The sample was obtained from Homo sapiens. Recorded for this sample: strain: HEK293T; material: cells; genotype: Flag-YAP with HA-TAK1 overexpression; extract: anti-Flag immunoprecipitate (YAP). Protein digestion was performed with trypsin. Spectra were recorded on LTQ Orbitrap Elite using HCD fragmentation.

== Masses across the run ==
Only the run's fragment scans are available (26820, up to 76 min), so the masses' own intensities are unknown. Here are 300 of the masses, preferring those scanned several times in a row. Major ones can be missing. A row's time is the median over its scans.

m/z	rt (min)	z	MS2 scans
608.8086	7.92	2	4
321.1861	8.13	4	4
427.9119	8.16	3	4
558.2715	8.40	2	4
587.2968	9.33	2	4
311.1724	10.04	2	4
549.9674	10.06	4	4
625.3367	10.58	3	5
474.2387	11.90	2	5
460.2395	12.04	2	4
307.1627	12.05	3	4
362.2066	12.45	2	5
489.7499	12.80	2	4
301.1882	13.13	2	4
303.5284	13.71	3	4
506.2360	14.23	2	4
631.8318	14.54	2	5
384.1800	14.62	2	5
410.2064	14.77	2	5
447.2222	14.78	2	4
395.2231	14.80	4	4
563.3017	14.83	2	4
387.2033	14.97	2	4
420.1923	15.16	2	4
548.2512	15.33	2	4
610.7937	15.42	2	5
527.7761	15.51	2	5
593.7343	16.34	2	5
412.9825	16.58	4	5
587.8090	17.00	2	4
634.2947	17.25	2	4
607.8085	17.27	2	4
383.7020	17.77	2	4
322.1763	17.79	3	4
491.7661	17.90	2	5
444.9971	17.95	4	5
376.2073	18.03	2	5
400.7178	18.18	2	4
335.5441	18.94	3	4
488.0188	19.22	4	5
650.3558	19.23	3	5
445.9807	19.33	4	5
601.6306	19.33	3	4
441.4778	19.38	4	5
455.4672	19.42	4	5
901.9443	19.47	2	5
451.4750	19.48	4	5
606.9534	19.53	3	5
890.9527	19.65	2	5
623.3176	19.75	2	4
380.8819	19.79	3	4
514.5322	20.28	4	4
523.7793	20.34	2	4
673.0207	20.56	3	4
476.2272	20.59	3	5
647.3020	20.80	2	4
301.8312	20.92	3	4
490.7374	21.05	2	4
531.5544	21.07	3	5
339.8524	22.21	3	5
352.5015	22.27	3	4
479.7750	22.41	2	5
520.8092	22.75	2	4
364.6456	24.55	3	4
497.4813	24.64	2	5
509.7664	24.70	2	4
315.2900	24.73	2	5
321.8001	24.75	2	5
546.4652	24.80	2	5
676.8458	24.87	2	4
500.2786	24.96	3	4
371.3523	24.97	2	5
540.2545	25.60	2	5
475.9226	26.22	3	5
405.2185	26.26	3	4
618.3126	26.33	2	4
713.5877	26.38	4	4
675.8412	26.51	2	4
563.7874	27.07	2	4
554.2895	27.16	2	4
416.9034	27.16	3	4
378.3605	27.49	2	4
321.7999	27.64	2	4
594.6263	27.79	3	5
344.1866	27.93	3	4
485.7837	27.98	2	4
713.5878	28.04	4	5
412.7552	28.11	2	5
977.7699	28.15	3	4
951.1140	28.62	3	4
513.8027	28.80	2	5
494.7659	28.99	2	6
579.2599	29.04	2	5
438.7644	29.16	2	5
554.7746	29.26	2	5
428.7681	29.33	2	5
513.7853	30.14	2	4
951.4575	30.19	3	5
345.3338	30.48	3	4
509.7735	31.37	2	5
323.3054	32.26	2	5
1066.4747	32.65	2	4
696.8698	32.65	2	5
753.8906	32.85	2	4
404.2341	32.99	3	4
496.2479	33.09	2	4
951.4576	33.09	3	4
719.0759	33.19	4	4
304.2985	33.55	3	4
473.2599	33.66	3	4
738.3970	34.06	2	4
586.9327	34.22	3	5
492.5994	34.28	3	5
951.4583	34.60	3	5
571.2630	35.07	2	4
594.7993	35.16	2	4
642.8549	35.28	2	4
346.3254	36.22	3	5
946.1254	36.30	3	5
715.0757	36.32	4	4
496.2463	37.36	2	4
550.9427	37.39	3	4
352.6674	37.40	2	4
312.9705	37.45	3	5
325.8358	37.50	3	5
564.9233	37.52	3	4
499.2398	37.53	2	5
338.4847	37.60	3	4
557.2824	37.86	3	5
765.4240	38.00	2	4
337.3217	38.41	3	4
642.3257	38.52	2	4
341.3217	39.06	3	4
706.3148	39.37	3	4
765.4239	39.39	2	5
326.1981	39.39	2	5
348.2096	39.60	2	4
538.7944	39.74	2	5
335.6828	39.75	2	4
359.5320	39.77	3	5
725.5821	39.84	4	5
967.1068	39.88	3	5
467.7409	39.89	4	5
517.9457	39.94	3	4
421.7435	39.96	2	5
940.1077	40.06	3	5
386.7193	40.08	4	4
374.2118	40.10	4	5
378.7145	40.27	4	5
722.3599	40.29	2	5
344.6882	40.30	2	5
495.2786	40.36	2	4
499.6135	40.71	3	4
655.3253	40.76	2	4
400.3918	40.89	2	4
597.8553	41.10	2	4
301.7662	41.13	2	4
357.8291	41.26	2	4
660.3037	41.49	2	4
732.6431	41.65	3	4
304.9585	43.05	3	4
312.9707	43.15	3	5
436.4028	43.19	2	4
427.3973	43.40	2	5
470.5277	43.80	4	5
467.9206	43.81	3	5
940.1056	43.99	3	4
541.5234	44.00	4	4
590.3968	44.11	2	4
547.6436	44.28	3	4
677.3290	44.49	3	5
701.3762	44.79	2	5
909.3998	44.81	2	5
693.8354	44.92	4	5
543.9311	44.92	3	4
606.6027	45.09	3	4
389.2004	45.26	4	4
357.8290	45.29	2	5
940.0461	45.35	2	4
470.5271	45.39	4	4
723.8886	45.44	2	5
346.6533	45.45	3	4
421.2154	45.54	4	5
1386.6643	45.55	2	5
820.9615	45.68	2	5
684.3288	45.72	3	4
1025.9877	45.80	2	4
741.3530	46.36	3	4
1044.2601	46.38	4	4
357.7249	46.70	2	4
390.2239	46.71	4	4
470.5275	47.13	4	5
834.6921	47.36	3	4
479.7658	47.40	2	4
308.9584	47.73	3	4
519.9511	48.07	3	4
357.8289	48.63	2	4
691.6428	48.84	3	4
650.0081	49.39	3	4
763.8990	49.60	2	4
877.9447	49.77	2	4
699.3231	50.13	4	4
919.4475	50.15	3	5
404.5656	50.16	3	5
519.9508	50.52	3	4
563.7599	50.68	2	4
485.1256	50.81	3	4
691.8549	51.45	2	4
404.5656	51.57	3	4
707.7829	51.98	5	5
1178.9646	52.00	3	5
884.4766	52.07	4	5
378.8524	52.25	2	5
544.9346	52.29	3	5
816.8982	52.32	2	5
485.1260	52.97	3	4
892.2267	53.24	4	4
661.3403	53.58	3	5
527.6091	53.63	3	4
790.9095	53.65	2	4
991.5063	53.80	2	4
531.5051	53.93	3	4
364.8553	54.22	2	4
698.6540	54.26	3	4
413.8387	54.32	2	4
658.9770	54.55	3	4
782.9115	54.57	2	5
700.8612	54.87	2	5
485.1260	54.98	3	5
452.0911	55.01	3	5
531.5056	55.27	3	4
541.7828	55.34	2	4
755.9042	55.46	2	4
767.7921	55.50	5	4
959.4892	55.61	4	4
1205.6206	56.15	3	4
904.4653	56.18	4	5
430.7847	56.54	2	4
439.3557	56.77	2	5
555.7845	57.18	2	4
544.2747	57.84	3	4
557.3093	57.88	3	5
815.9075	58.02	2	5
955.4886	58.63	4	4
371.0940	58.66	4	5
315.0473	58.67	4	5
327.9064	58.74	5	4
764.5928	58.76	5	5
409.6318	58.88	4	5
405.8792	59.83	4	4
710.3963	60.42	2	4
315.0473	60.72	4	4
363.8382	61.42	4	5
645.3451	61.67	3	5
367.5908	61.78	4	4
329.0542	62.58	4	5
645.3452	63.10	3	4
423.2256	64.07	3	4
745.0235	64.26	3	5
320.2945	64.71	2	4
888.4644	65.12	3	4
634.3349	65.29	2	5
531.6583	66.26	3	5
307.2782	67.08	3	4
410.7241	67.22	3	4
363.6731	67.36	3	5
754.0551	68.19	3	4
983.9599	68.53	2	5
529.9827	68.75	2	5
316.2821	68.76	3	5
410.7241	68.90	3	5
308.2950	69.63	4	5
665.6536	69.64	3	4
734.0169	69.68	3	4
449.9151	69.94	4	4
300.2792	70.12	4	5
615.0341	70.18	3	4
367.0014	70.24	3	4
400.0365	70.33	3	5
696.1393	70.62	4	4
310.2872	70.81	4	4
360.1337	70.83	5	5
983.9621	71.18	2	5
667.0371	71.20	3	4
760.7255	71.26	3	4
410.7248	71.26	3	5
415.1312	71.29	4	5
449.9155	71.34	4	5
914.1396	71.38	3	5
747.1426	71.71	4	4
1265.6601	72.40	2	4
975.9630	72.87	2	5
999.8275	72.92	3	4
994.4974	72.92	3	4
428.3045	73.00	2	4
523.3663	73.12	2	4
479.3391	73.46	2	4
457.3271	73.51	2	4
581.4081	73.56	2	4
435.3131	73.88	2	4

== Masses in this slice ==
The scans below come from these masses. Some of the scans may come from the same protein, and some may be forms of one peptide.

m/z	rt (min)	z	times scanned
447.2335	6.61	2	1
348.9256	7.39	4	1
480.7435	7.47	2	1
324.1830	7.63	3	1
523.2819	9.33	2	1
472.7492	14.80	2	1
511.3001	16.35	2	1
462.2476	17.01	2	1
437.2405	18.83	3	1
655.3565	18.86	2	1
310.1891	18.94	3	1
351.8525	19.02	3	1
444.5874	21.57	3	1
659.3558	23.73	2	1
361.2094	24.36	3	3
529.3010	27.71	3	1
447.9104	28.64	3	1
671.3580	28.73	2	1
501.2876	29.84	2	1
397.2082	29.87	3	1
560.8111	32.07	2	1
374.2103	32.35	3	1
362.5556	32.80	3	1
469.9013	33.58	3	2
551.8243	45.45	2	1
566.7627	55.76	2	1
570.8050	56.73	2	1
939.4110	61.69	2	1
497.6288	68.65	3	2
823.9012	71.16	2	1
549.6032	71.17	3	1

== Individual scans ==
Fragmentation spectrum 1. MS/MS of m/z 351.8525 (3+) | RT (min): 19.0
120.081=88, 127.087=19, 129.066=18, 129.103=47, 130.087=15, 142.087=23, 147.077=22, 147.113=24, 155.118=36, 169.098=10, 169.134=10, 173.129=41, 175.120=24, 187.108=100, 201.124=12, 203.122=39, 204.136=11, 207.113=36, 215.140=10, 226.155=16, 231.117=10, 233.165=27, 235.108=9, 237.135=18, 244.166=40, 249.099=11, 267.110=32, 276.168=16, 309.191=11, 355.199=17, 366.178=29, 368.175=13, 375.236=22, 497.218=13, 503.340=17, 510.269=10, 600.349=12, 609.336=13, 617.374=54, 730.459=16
Ion assignments:
y1 147.113
y2 244.166
y3^2 187.108
y4 510.269
y5 609.336
y1-H2O 129.103
y1-NH3 130.087
y2-H2O 226.155
y3-H2O 355.199
internal VHE 366.178
internal MVH 368.175
internal MVHE 497.218
Possible sequences:
1. DVVMVHEPK (0.99)

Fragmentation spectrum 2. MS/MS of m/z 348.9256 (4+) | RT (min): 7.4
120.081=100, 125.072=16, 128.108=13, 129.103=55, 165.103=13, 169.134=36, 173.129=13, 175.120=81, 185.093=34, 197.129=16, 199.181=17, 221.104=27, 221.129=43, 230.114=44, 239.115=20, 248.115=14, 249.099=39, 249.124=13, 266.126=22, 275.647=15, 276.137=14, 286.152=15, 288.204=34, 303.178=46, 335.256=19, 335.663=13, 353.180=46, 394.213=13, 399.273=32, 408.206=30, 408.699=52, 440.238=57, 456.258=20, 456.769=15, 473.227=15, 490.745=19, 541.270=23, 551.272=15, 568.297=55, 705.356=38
Ion assignments:
y1 175.120
y2 303.178
y3 440.238
y4 568.297
y5 705.356
y5^2 353.180
y7^2 490.745
y8^2 541.270
y2-NH3 286.152
y4-NH3 551.272
y4-NH3^2 276.137
y6-NH3^2 408.699
a2 185.093
internal PV-CO 169.134
internal PV 197.129
internal TF-CO 221.129
internal TF 249.124
internal QH 266.126
imm F 120.081
Possible sequences:
1. DPVTFQHQHQR (0.99)

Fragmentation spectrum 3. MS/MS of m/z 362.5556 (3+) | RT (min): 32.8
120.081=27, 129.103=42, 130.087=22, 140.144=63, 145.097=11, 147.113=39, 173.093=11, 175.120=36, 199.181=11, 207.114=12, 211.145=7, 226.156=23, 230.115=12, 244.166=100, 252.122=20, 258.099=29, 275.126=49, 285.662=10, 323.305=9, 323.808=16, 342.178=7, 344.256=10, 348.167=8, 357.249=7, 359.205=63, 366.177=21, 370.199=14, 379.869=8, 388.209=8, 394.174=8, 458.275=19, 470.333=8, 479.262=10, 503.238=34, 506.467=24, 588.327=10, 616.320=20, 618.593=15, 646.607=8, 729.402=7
Ion assignments:
y1 147.113
y2 244.166
y3 357.249
y4 470.333
b2 275.126
b3 388.209
b4 503.238
b4^2 252.122
b5 616.320
b6 729.402
y1-H2O 129.103
y1-NH3 130.087
y2-H2O 226.156
b3-H2O 370.199
a5 588.327
internal HLD 366.177
internal HLDL 479.262
Possible sequences:
1. HHLDLLIPK (0.99)

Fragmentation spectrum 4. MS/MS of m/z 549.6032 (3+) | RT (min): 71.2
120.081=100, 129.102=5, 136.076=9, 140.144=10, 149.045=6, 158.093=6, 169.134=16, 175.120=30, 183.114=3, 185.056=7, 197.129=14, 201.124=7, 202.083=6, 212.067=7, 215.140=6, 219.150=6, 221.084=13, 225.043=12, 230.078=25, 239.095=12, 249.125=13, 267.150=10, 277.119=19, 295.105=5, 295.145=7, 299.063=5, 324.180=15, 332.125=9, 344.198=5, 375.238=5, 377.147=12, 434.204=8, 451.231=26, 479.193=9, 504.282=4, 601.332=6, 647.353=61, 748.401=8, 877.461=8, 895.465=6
Ion assignments:
y1 175.120
y3 451.231
y5 647.353
y5^2 324.180
y6 748.401
y7 895.465
b2 230.078
b3 377.147
y1-NH3 158.093
y3-NH3 434.204
y7-H2O 877.461
b2-H2O 212.067
a2 202.083
internal PV-CO 169.134
internal PV 197.129
internal FT 249.125
internal FF-CO 267.150
internal FE 277.119
internal FF 295.145
internal PVF 344.198
imm F 120.081
Possible sequences:
1. DNFFEVFTPVFER (0.99)

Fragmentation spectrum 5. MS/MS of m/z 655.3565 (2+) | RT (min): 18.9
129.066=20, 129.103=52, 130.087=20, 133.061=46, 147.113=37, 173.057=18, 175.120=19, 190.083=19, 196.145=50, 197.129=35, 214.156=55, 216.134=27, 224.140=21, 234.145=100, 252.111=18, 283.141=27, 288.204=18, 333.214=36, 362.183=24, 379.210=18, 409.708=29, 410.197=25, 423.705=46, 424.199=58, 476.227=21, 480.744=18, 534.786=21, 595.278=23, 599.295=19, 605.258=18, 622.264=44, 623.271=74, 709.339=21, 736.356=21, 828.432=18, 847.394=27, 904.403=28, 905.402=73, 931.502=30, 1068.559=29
Ion assignments:
y1 147.113
y2 234.145
y3 333.214
y8 931.502
y9 1068.559
y9^2 534.786
b3 379.210
y1-H2O 129.103
y1-NH3 130.087
y2-H2O 216.134
b2-H2O 224.140
b3-NH3 362.183
b4-NH3 476.227
b6-H2O 709.339
b7-NH3 847.394
b7-H2O^2 423.705
b7-NH3^2 424.199
b8-NH3^2 480.744
a2 214.156
internal HN 252.111
Possible sequences:
1. QIHNFSHLVSK (0.99)

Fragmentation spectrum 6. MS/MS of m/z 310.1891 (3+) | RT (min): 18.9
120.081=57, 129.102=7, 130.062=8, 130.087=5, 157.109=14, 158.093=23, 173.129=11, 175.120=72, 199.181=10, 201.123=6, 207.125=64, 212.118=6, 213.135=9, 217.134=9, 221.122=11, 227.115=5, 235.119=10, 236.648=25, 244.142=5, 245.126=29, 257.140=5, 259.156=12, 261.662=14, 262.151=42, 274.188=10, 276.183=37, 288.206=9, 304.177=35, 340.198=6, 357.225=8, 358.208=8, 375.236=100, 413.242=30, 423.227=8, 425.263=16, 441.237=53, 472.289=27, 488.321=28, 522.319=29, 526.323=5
Ion assignments:
y1 175.120
y2 262.151
y3 375.236
y4 488.321
b2 304.177
b3 441.237
b3^2 221.122
y1-H2O 157.109
y1-NH3 158.093
y2-H2O 244.142
y2-NH3 245.126
y3-H2O 357.225
y3-NH3 358.208
b3-H2O 423.227
b3-H2O^2 212.118
a2 276.183
a3 413.242
internal LS-CO 173.129
internal LS 201.123
imm F 120.081
Possible sequences:
1. RFHLLSR (0.99)

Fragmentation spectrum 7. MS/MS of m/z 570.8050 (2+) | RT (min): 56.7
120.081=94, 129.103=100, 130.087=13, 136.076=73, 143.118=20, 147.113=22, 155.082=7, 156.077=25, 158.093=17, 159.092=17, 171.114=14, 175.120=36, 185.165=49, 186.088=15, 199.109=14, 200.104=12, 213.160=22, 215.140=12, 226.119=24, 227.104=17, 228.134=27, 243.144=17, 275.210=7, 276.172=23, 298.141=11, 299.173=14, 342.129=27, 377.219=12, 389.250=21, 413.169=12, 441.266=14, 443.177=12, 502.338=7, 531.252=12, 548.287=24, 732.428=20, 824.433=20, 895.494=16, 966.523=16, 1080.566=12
Ion assignments: nothing assigned
Possible sequences: unidentified
Seems to contain ions of: FKTPEDAQAVINAYTEINKK/4 at m/z 570.80, with y1 147.113, y2 275.210, b2 276.172, b3 377.219, y3 389.250, y4 502.338, y6 732.428, y7 895.494, y8 966.523, y9 1080.566

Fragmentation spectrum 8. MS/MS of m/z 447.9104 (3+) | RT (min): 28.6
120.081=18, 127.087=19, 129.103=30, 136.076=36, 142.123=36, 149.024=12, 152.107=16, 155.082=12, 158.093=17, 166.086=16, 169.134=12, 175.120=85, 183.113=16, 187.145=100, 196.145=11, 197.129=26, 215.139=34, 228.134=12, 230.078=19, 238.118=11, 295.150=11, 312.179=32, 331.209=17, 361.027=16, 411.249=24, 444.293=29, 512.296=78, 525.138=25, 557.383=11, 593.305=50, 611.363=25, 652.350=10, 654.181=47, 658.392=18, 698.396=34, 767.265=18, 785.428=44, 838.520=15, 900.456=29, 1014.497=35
Ion assignments:
y1 175.120
y2 312.179
y3 411.249
y4 512.296
y5 611.363
y6 698.396
y7 785.428
y8 900.456
y9 1014.497
b2 215.139
y1-NH3 158.093
y2-NH3 295.150
b2-H2O 197.129
a2 187.145
internal LN 228.134
internal ND 230.078
Possible sequences:
1. LTLNDSSVTVHR (0.99)

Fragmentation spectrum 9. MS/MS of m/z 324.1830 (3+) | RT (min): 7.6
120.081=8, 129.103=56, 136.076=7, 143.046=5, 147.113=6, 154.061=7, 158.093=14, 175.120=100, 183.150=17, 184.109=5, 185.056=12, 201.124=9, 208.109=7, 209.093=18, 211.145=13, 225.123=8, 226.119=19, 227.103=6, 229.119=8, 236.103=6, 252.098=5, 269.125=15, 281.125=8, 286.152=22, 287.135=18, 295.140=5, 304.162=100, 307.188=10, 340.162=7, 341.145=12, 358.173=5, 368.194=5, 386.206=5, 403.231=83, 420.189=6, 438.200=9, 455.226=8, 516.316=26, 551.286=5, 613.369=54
Ion assignments:
y1 175.120
y2 304.162
y3 403.231
y4 516.316
y5 613.369
y5^2 307.188
b3 358.173
b4 455.226
y1-NH3 158.093
y2-H2O 286.152
y2-NH3 287.135
y3-NH3 386.206
b3-H2O 340.162
b3-NH3 341.145
b4-NH3 438.200
b5-NH3 551.286
internal PL-CO 183.150
internal VE-CO 201.124
internal PL 211.145
internal VE 229.119
Possible sequences:
1. DNKPLVER (0.98)

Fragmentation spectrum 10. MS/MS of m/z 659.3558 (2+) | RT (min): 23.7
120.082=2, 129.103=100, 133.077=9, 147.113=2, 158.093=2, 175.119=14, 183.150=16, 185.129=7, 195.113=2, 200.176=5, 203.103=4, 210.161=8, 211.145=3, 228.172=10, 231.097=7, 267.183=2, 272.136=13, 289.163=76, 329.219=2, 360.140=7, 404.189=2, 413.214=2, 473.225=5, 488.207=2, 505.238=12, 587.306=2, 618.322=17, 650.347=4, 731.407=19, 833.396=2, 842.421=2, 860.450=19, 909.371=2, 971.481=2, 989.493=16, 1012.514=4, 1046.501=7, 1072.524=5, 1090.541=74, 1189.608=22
Ion assignments:
y1 175.119
y2 289.163
y3 404.189
y4 505.238
y5 618.322
y6 731.407
y7 860.450
y8 989.493
y9 1090.541
y10 1189.608
b2 228.172
b3 329.219
b5 587.306
y1-NH3 158.093
y2-NH3 272.136
y4-NH3 488.207
y8-H2O 971.481
y9-H2O 1072.524
b2-H2O 210.161
b2-NH3 211.145
b9-NH3 1012.514
a2 200.176
parent-H2O^2 650.347
internal TE-CO 203.103
internal TE 231.097
internal TEE 360.140
internal TEEL 473.225
Possible sequences:
1. KVTEELLTDNR (0.99)

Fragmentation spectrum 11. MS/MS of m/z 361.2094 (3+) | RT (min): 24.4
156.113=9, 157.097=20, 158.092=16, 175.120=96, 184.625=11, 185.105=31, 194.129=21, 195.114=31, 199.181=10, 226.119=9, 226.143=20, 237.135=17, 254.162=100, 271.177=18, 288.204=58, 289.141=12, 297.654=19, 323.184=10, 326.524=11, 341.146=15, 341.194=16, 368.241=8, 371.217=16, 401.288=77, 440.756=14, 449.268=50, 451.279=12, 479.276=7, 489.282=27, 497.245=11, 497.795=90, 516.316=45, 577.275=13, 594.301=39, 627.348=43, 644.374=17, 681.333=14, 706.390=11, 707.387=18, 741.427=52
Ion assignments:
y1 175.120
y2 288.204
y3 401.288
y4 516.316
y5 644.374
y6 741.427
y6^2 371.217
y7^2 449.268
y8^2 497.795
b3 341.194
b6 681.333
y1-NH3 158.092
y2-NH3 271.177
y5-NH3 627.348
y7-NH3^2 440.756
y8-NH3^2 489.282
b3-H2O 323.184
a2 157.097
internal PQ 226.119
internal PR 254.162
internal PQD 341.146
internal PRPQ 479.276
internal RPQD 497.245
internal PRPQD 594.301
internal PRPQDL 707.387
Possible sequences:
1. SPRPQDLIR (0.99)

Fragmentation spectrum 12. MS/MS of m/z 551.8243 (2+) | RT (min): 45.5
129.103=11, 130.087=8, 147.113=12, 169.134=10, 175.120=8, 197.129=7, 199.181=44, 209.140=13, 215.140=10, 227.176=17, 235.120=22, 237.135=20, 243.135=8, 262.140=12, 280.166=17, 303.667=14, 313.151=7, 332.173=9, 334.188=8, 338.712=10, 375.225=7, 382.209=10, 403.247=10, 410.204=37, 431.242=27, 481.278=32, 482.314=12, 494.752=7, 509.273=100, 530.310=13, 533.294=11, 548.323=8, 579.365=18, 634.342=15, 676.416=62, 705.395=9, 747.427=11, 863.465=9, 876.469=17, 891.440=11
Ion assignments:
y1 147.113
y2 262.140
y3 375.225
y5 533.294
y6 634.342
y7 747.427
y8 876.469
b2 227.176
y1-H2O 129.103
y1-NH3 130.087
a2 199.181
Possible sequences:
1. LLELTGTIDK (0.99)

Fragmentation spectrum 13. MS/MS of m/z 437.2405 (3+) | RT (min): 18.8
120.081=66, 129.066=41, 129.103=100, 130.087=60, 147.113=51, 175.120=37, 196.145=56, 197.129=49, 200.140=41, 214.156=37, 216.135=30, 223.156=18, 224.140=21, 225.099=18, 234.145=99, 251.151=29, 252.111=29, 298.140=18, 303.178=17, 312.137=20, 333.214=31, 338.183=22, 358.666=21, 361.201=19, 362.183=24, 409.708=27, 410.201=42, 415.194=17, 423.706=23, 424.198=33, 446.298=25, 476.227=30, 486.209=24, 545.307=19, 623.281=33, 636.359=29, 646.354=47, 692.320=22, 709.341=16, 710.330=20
The same neutral mass as scan 5, at another charge and at about the same time. Recurring here: that scan's y1, y2 and y3.
Ion assignments:
y1 147.113
y2 234.145
y3 333.214
y4 446.298
y1-H2O 129.103
y1-NH3 130.087
y2-H2O 216.135
b2-H2O 224.140
b3-H2O 361.201
b3-NH3 362.183
b4-NH3 476.227
b6-H2O 709.341
b6-NH3 710.330
b7-H2O^2 423.706
b7-NH3^2 424.198
a2 214.156
internal IH-CO 223.156
internal SH 225.099
internal IH 251.151
internal HN 252.111
internal SHL 338.183
internal HNFS 486.209
imm F 120.081
Possible sequences:
1. QIHNFSHLVSK (0.90)

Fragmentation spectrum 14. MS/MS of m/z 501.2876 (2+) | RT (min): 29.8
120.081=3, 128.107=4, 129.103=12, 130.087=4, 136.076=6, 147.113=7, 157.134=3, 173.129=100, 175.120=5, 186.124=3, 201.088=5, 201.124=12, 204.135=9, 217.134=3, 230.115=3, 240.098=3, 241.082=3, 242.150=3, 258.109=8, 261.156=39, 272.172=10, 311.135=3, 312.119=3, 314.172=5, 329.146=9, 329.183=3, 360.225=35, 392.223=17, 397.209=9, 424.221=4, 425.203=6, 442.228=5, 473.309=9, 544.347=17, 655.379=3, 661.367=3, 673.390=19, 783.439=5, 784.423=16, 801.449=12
Ion assignments:
y1 147.113
y4 360.225
y5 473.309
b2 242.150
b4 442.228
b8 784.423
y1-H2O 129.103
y1-NH3 130.087
y2-NH3 201.124
b4-H2O 424.221
b4-NH3 425.203
internal LEA 314.172
Possible sequences:
1. QLEASLAAAK (0.95)

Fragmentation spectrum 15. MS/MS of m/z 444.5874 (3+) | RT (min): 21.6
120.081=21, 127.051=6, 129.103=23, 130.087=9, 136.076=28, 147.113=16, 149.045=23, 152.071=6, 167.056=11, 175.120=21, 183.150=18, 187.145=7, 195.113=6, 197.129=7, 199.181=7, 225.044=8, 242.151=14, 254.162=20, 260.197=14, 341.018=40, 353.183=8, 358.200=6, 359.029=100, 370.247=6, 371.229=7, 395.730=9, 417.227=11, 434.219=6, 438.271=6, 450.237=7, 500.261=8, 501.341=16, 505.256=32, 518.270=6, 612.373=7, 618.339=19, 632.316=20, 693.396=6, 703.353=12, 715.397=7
Ion assignments:
y1 147.113
y2 260.197
y4 501.341
b2 254.162
b3 417.227
b4 518.270
b5 632.316
b6 703.353
y1-H2O 129.103
y1-NH3 130.087
y3-H2O 370.247
y3-NH3 371.229
y5-NH3 612.373
b4-H2O 500.261
imm Y 136.076
Possible sequences:
1. RPYTNAQIQIK (0.99)

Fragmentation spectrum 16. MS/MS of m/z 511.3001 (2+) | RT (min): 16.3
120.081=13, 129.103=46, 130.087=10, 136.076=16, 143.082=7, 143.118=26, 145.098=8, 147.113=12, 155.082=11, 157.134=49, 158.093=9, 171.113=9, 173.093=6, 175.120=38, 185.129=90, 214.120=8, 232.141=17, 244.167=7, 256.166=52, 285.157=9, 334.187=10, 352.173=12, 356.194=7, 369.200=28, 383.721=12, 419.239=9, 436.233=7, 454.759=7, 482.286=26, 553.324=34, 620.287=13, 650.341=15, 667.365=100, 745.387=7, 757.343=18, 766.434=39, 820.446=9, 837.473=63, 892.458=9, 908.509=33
Ion assignments:
y1 175.120
y4 482.286
y8 908.509
y8^2 454.759
b2 171.113
y1-NH3 158.093
a2 143.118
Possible sequences:
1. LGQLQHGLR (0.55)
2. anything else (0.45)

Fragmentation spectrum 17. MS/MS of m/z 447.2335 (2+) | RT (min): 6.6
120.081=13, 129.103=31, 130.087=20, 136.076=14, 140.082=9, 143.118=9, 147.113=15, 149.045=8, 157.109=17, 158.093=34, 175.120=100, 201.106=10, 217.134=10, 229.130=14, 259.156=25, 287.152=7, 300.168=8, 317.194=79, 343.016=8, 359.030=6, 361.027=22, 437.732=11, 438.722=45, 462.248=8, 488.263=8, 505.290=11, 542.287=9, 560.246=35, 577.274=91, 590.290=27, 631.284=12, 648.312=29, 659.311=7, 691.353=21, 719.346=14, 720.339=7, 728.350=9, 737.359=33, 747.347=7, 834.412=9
Ion assignments:
y1 175.120
y3 317.194
y6 590.290
y7 737.359
b4 462.248
b5 577.274
b6 648.312
b7 719.346
y1-H2O 157.109
y1-NH3 158.093
y2-NH3 229.130
y3-NH3 300.168
y7-NH3 720.339
b2-NH3 287.152
b5-NH3 560.246
b6-NH3 631.284
a7 691.353
parent-NH3^2 438.722
imm F 120.081
Possible sequences:
1. RFSADAAR (0.99)

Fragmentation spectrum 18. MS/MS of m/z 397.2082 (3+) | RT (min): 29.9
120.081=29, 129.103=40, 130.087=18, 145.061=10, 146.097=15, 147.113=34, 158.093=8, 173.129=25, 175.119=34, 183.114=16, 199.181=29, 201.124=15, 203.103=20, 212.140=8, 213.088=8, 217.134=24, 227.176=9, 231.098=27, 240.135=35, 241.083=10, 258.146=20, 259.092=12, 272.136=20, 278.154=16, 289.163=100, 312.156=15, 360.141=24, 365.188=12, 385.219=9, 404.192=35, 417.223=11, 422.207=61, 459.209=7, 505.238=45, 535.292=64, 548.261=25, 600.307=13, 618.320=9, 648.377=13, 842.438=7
Compared with scan 10, the neutral mass is about 128.09 Da lighter. Recurring here: that scan's y1, y2, y3, y4 and y5. Shifted by that mass: that scan's b3 to 201.124 (b2 here), b5 to 459.209 (b4 here).
Ion assignments:
y1 175.119
y2 289.163
y3 404.192
y4 505.238
y5 618.320
b2 201.124
b4 459.209
y1-NH3 158.093
y2-NH3 272.136
y5-H2O 600.307
y7-H2O 842.438
b2-H2O 183.114
b3-H2O 312.156
a2 173.129
internal LL-CO 199.181
internal TE-CO 203.103
internal TE-H2O 213.088
internal LL 227.176
internal TE 231.098
internal EE-H2O 241.083
internal EE 259.092
internal TEE 360.141
Possible sequences:
1. VTEELLTDNR (0.99)

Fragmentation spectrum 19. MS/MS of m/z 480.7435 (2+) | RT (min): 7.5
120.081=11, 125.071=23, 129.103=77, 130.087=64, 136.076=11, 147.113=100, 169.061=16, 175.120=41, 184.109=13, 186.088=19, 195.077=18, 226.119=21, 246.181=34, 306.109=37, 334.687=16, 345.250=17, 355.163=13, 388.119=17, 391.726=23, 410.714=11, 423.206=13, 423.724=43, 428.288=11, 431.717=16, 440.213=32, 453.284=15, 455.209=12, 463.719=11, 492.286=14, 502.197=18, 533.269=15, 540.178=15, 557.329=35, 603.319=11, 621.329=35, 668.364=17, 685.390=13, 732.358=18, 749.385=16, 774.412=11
Ion assignments:
y1 147.113
y2 246.181
y3 345.250
y4 492.286
y5 621.329
y6 749.385
y7^2 423.724
y1-H2O 129.103
y1-NH3 130.087
y4-CH4SO 428.288
y5-CH4SO 557.329
y5-H2O 603.319
y6-CH4SO 685.390
y6-NH3 732.358
y7-CH4SO^2 391.726
b2-NH3 195.077
a2 184.109
internal PQ 226.119
internal PQE 355.163
internal PQEM[+15.9949] 502.197
Possible sequences:
1. NPQEM[+15.9949]VVK (0.90)

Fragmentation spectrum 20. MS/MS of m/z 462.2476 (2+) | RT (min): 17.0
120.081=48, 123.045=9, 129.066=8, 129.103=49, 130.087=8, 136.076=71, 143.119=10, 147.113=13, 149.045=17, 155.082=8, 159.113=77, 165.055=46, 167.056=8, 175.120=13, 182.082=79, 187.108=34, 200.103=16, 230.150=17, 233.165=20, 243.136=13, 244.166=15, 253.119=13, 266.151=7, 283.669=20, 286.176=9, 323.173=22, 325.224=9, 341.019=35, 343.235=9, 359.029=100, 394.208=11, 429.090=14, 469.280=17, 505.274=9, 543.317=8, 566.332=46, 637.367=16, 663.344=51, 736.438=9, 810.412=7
Ion assignments:
y1 182.082
y2 253.119
b2 230.150
b3 343.235
b5 543.317
b3-H2O 325.224
imm Y 136.076
Possible sequences:
1. TKLEAQAY (0.99)

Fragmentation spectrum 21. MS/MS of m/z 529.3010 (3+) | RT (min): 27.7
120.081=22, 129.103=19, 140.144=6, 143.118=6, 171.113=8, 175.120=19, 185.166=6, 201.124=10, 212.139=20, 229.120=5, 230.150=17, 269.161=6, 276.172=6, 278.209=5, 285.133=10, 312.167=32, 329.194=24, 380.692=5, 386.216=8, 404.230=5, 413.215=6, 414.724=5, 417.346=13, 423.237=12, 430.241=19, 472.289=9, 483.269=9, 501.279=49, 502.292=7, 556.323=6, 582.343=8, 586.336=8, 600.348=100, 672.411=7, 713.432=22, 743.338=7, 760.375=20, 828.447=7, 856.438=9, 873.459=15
Ion assignments:
y1 175.120
y3 329.194
y4 430.241
y5 501.279
y6 600.348
y7 713.432
b2 276.172
b3 404.230
b7 760.375
b7^2 380.692
b8 873.459
y3-NH3 312.167
y4-NH3 413.215
y5-H2O 483.269
y6-H2O 582.343
b3-H2O 386.216
b8-NH3 856.438
internal VA-CO 143.118
internal VA 171.113
imm F 120.081
Possible sequences:
1. FKQQGGNIIVATPGR (0.99)

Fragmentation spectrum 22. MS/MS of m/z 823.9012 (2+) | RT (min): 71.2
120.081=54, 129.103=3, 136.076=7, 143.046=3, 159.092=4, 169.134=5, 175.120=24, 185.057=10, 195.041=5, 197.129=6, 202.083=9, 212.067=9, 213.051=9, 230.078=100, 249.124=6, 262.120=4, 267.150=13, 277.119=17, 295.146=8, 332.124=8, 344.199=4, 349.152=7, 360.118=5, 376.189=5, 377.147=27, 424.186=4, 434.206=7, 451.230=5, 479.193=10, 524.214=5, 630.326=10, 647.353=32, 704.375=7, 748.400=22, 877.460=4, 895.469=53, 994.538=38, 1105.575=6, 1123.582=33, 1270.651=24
The same neutral mass as scan 4, at another charge and at about the same time. The peaks in common include scan 4's b2, b3, y1, y3, y5, y6 and y7.
Ion assignments:
y1 175.120
y3 451.230
y5 647.353
y6 748.400
y7 895.469
y8 994.538
y9 1123.582
y10 1270.651
b2 230.078
b3 377.147
b4 524.214
y3-NH3 434.206
y5-NH3 630.326
y7-H2O 877.460
y9-H2O 1105.575
b2-H2O 212.067
b2-NH3 213.051
b3-NH3 360.118
a2 202.083
a3 349.152
internal PV-CO 169.134
internal PV 197.129
internal FT 249.124
internal NF 262.120
internal FF-CO 267.150
internal FE 277.119
internal FF 295.146
internal PVF 344.199
internal FEV 376.189
internal FFE 424.186
imm F 120.081
Possible sequences:
1. DNFFEVFTPVFER (0.99)

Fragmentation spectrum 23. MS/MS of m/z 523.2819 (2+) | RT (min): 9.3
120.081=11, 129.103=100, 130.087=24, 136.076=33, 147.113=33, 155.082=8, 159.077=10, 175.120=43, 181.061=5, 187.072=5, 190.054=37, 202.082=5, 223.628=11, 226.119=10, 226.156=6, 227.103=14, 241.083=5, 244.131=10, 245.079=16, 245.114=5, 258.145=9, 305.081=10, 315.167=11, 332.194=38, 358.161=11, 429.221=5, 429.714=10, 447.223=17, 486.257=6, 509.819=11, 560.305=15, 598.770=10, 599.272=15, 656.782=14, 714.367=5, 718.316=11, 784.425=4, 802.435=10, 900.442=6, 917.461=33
Ion assignments:
y1 147.113
y3 332.194
y4 447.223
y5 560.305
y7 802.435
y8 917.461
b2 244.131
b4 486.257
b6 714.367
y1-H2O 129.103
y1-NH3 130.087
y2-NH3 258.145
y3-NH3 315.167
y7-H2O 784.425
b2-H2O 226.119
b2-NH3 227.103
internal DEI 358.161
Possible sequences:
1. KDEILDGQK (0.99)

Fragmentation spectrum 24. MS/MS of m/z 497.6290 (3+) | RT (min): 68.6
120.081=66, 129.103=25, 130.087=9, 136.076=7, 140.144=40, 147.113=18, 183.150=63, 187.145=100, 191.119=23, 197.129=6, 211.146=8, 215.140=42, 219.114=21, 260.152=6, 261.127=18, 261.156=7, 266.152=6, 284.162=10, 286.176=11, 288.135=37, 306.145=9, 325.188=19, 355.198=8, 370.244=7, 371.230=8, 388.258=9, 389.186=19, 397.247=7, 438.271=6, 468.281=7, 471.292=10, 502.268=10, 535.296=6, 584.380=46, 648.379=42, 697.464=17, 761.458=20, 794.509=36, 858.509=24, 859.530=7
Ion assignments:
y1 147.113
y3 388.258
y4 535.296
y5 648.379
y6 761.458
y7 858.509
b2 215.140
b3 286.176
y1-H2O 129.103
y1-NH3 130.087
y3-H2O 370.244
y3-NH3 371.230
y4-CH4SO 471.292
y5-CH4SO 584.380
y6-CH4SO 697.464
b2-H2O 197.129
b5-H2O 502.268
a2 187.145
internal IP-CO 183.150
internal AF-CO 191.119
internal IP 211.146
internal AF 219.114
internal LM[+15.9949] 261.127
internal AFS-H2O 288.135
internal AFS 306.145
internal LM[+15.9949]Q 389.186
imm F 120.081
Possible sequences:
1. TLAFSIPILM[+15.9949]QLK (0.99)

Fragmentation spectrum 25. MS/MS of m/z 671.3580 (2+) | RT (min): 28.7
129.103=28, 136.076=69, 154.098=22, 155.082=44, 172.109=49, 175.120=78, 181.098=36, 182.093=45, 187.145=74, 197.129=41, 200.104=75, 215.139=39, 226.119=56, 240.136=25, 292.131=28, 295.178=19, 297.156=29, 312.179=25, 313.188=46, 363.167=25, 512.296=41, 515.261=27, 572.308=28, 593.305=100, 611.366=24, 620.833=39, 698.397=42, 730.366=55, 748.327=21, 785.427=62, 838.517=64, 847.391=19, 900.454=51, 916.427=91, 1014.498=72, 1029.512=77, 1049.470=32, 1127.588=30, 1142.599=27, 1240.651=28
The same neutral mass as scan 8, in a different charge state and at about the same time. Shared peaks include scan 8's y1, y2, y4, y5, y6, y7, y8 and y9.
Ion assignments:
y1 175.120
y2 312.179
y4 512.296
y5 611.366
y6 698.397
y7 785.427
y8 900.454
y9 1014.498
y10 1127.588
b2 215.139
b2-H2O 197.129
a2 187.145
Possible sequences:
1. LTLNDSSVTVHR (0.90)

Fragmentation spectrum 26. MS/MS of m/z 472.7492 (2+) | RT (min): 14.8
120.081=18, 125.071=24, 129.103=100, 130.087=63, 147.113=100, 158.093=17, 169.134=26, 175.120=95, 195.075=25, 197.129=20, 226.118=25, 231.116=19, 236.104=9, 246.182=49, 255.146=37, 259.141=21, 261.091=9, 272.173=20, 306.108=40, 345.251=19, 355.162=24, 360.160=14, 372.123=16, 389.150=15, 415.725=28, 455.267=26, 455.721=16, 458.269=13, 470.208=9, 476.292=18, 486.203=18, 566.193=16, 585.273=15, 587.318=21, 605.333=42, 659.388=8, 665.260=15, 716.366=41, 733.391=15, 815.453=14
Compared with scan 19, the neutral mass is about 15.99 Da lighter. The peaks in common include that scan's y1, y2 and y3. Moved by the same mass, divided by the ion's charge: scan 19's y4 to 476.292, y5 to 605.333, y6 to 733.391, y7^2 to 415.725.
Ion assignments:
y1 147.113
y2 246.182
y3 345.251
y4 476.292
y5 605.333
y6 733.391
y7^2 415.725
y1-H2O 129.103
y1-NH3 130.087
y5-H2O 587.318
y6-NH3 716.366
b2-NH3 195.075
internal PQE 355.162
internal EMV 360.160
internal QEM 389.150
internal PQEM 486.203
internal PQEMV 585.273
Possible sequences:
1. NPQEMVVK (0.99)

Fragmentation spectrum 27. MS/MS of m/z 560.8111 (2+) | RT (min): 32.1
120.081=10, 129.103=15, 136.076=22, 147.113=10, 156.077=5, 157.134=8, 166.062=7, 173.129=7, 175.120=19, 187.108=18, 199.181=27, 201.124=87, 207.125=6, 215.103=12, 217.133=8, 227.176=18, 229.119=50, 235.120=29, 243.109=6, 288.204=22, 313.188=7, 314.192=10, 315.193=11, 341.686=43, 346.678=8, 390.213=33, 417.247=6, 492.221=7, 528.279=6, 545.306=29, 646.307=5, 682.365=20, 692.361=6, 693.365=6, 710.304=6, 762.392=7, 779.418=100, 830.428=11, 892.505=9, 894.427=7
Ion assignments:
y1 175.120
y2 288.204
y3 417.247
y4 545.306
y5 682.365
y5^2 341.686
y6 779.418
y6^2 390.213
y7 892.505
b2 229.119
y4-NH3 528.279
y6-NH3 762.392
a2 201.124
internal LL-CO 199.181
internal PH-CO 207.125
internal LL 227.176
internal PH 235.120
internal PHQE 492.221
Possible sequences:
1. DLLPHQELR (0.99)

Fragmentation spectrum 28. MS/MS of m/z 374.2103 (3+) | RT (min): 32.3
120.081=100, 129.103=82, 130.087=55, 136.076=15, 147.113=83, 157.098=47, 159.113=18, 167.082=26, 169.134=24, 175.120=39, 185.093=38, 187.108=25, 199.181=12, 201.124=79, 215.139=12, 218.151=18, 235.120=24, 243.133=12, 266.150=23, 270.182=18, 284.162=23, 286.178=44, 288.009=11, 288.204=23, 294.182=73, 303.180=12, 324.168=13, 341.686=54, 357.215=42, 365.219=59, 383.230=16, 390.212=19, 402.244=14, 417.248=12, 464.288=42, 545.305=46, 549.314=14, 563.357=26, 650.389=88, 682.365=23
The same neutral mass as scan 27, at another charge and at about the same time. The peaks in common include that scan's y1, y2, y3, y4, y5, y5^2 and y6^2.
Ion assignments:
y1 175.120
y2 288.204
y3 417.248
y4 545.305
y5 682.365
y5^2 341.686
y6^2 390.212
a2 201.124
Possible sequences:
1. DLLPHQELR (0.99)

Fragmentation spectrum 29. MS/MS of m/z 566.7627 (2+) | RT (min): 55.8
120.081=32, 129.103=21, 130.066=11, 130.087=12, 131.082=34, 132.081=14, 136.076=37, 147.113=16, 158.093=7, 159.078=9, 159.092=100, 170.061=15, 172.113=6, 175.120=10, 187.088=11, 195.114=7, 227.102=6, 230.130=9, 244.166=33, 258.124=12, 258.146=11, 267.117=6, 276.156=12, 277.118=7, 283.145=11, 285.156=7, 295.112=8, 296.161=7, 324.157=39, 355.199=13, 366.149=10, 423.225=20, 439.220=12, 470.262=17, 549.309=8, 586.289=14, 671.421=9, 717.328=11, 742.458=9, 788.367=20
Ion assignments:
y1 147.113
y2 276.156
y3 423.225
y4 586.289
y5 717.328
y6 788.367
b2 159.078
y1-H2O 129.103
y1-NH3 130.087
y2-H2O 258.146
a2 131.082
internal AW-CO 230.130
internal AW 258.124
internal MY-CO 267.117
internal FE 277.118
internal MY 295.112
internal AMY 366.149
imm F 120.081
imm Y 136.076
imm W 159.092
Possible sequences:
1. SAWAMYFEK (0.99)

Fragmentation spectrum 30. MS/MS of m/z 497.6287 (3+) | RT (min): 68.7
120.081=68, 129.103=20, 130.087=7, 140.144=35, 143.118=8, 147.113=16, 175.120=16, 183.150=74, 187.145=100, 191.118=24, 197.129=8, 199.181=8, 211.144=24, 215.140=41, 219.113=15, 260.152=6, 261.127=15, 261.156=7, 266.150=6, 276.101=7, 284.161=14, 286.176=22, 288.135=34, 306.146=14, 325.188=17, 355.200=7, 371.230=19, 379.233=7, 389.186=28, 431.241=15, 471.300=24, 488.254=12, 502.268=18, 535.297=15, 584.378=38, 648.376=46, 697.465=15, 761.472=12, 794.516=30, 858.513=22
The same precursor as scan 24 and at about the same time. The peaks in common include that scan's b2, b3, y1, y4, y5 and y7.
Ion assignments:
y1 147.113
y4 535.297
y5 648.376
y7 858.513
b2 215.140
b3 286.176
y1-H2O 129.103
y1-NH3 130.087
y3-NH3 371.230
y5-CH4SO 584.378
y6-CH4SO 697.465
y7-CH4SO 794.516
b2-H2O 197.129
b5-H2O 502.268
a2 187.145
internal IP-CO 183.150
internal AF-CO 191.118
internal IP 211.144
internal AF 219.113
internal LM[+15.9949] 261.127
internal M[+15.9949]Q 276.101
internal AFS-H2O 288.135
internal AFS 306.146
internal LM[+15.9949]Q 389.186
imm F 120.081
Possible sequences:
1. TLAFSIPILM[+15.9949]QLK (0.99)

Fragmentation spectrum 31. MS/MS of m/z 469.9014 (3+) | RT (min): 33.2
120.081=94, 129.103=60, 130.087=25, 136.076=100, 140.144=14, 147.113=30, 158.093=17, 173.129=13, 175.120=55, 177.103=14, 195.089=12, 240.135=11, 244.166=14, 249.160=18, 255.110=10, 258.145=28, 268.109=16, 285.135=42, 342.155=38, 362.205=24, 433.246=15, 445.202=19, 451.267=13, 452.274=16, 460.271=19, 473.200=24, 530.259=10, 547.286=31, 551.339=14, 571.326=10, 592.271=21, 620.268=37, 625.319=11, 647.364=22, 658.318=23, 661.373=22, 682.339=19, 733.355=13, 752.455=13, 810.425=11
Ion assignments:
y1 147.113
y3 362.205
y4 433.246
y5 547.286
b2 285.135
b3 342.155
b4 473.200
b5 620.268
b6 733.355
y1-H2O 129.103
y1-NH3 130.087
y2-NH3 258.145
y5-NH3 530.259
y6-NH3 658.318
a4 445.202
a5 592.271
internal HG 195.089
imm F 120.081
Possible sequences:
1. FHGMFLQNASQK (0.99)

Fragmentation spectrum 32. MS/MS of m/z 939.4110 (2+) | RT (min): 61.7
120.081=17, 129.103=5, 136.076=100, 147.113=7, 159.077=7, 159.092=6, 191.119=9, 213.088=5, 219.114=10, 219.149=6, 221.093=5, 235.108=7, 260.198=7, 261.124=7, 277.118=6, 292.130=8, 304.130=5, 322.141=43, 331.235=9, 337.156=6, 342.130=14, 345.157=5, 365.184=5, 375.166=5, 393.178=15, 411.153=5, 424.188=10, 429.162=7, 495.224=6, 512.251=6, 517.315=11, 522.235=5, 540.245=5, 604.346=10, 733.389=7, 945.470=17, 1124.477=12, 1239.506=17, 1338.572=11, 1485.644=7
Ion assignments: nothing assigned
Possible sequences: unknown

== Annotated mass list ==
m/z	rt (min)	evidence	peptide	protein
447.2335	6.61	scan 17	RFSADAAR	DDX52
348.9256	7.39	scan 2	DPVTFQHQHQR	LSG1
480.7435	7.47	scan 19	NPQEM[+15.9949]VVK	TRIP4
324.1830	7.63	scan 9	DNKPLVER	SRP68
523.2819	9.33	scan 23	KDEILDGQK	TRIP4
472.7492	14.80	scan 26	NPQEMVVK	TRIP4
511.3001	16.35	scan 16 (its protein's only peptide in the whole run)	LGQLQHGLR (uncertain)	KIZ, if the peptide is right (rests on one peptide)
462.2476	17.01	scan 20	TKLEAQAY	SRP68
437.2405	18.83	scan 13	QIHNFSHLVSK	LSG1
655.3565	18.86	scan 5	QIHNFSHLVSK	LSG1
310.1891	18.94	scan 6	RFHLLSR	SRP68
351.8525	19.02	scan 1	DVVMVHEPK	KIF2A
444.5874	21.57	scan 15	RPYTNAQIQIK	CDC7
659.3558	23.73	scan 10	KVTEELLTDNR	SRP68
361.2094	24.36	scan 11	SPRPQDLIR	SRP68
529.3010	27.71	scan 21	FKQQGGNIIVATPGR	DDX55
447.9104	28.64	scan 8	LTLNDSSVTVHR	GUF1
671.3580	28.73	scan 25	LTLNDSSVTVHR	GUF1
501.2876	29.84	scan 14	QLEASLAAAK	LMNB1
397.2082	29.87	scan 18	VTEELLTDNR	SRP68
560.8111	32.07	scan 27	DLLPHQELR	TRIP4
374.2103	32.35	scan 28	DLLPHQELR	TRIP4
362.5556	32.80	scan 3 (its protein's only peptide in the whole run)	HHLDLLIPK	ZNF84 (rests on one peptide)
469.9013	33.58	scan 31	FHGMFLQNASQK	TAF5L
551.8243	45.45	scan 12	LLELTGTIDK	GUF1
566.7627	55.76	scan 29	SAWAMYFEK	LSG1
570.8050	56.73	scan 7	unassigned	-
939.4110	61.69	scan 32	unassigned	-
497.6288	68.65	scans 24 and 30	TLAFSIPILM[+15.9949]QLK	DDX52
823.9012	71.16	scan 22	DNFFEVFTPVFER	DNAJC2
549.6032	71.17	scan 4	DNFFEVFTPVFER	DNAJC2

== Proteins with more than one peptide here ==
- Scans 2, 5, 13 and 29: 3 peptides of Large subunit GTPase 1 homolog (LSG1, Q9H089). These scans cover residues 223-231, 356-366 and 554-564 of its 658 residues.
- Scans 6, 9, 10, 11, 18 and 20: 6 peptides of Signal recognition particle subunit SRP68 (SRP68, Q9UHB9). These scans cover residues 112-122, 152-158, 182-189, 418-426 and 550-557 of its 627 residues.
- Scans 8, 12 and 25: 2 peptides of Translation factor GUF1, mitochondrial (GUF1, Q8N442). These scans cover residues 88-97 and 379-390 of its 669 residues.
- Scans 17, 24 and 30: 2 peptides of Probable ATP-dependent RNA helicase DDX52 (DDX52, Q9Y2R4). These scans cover residues 20-27 and 216-228 of its 599 residues.
- Scans 19, 23, 26, 27 and 28: 3 peptides of Activating signal cointegrator 1 (TRIP4, Q15650). These scans cover residues 89-97, 246-254 and 543-550 of its 581 residues.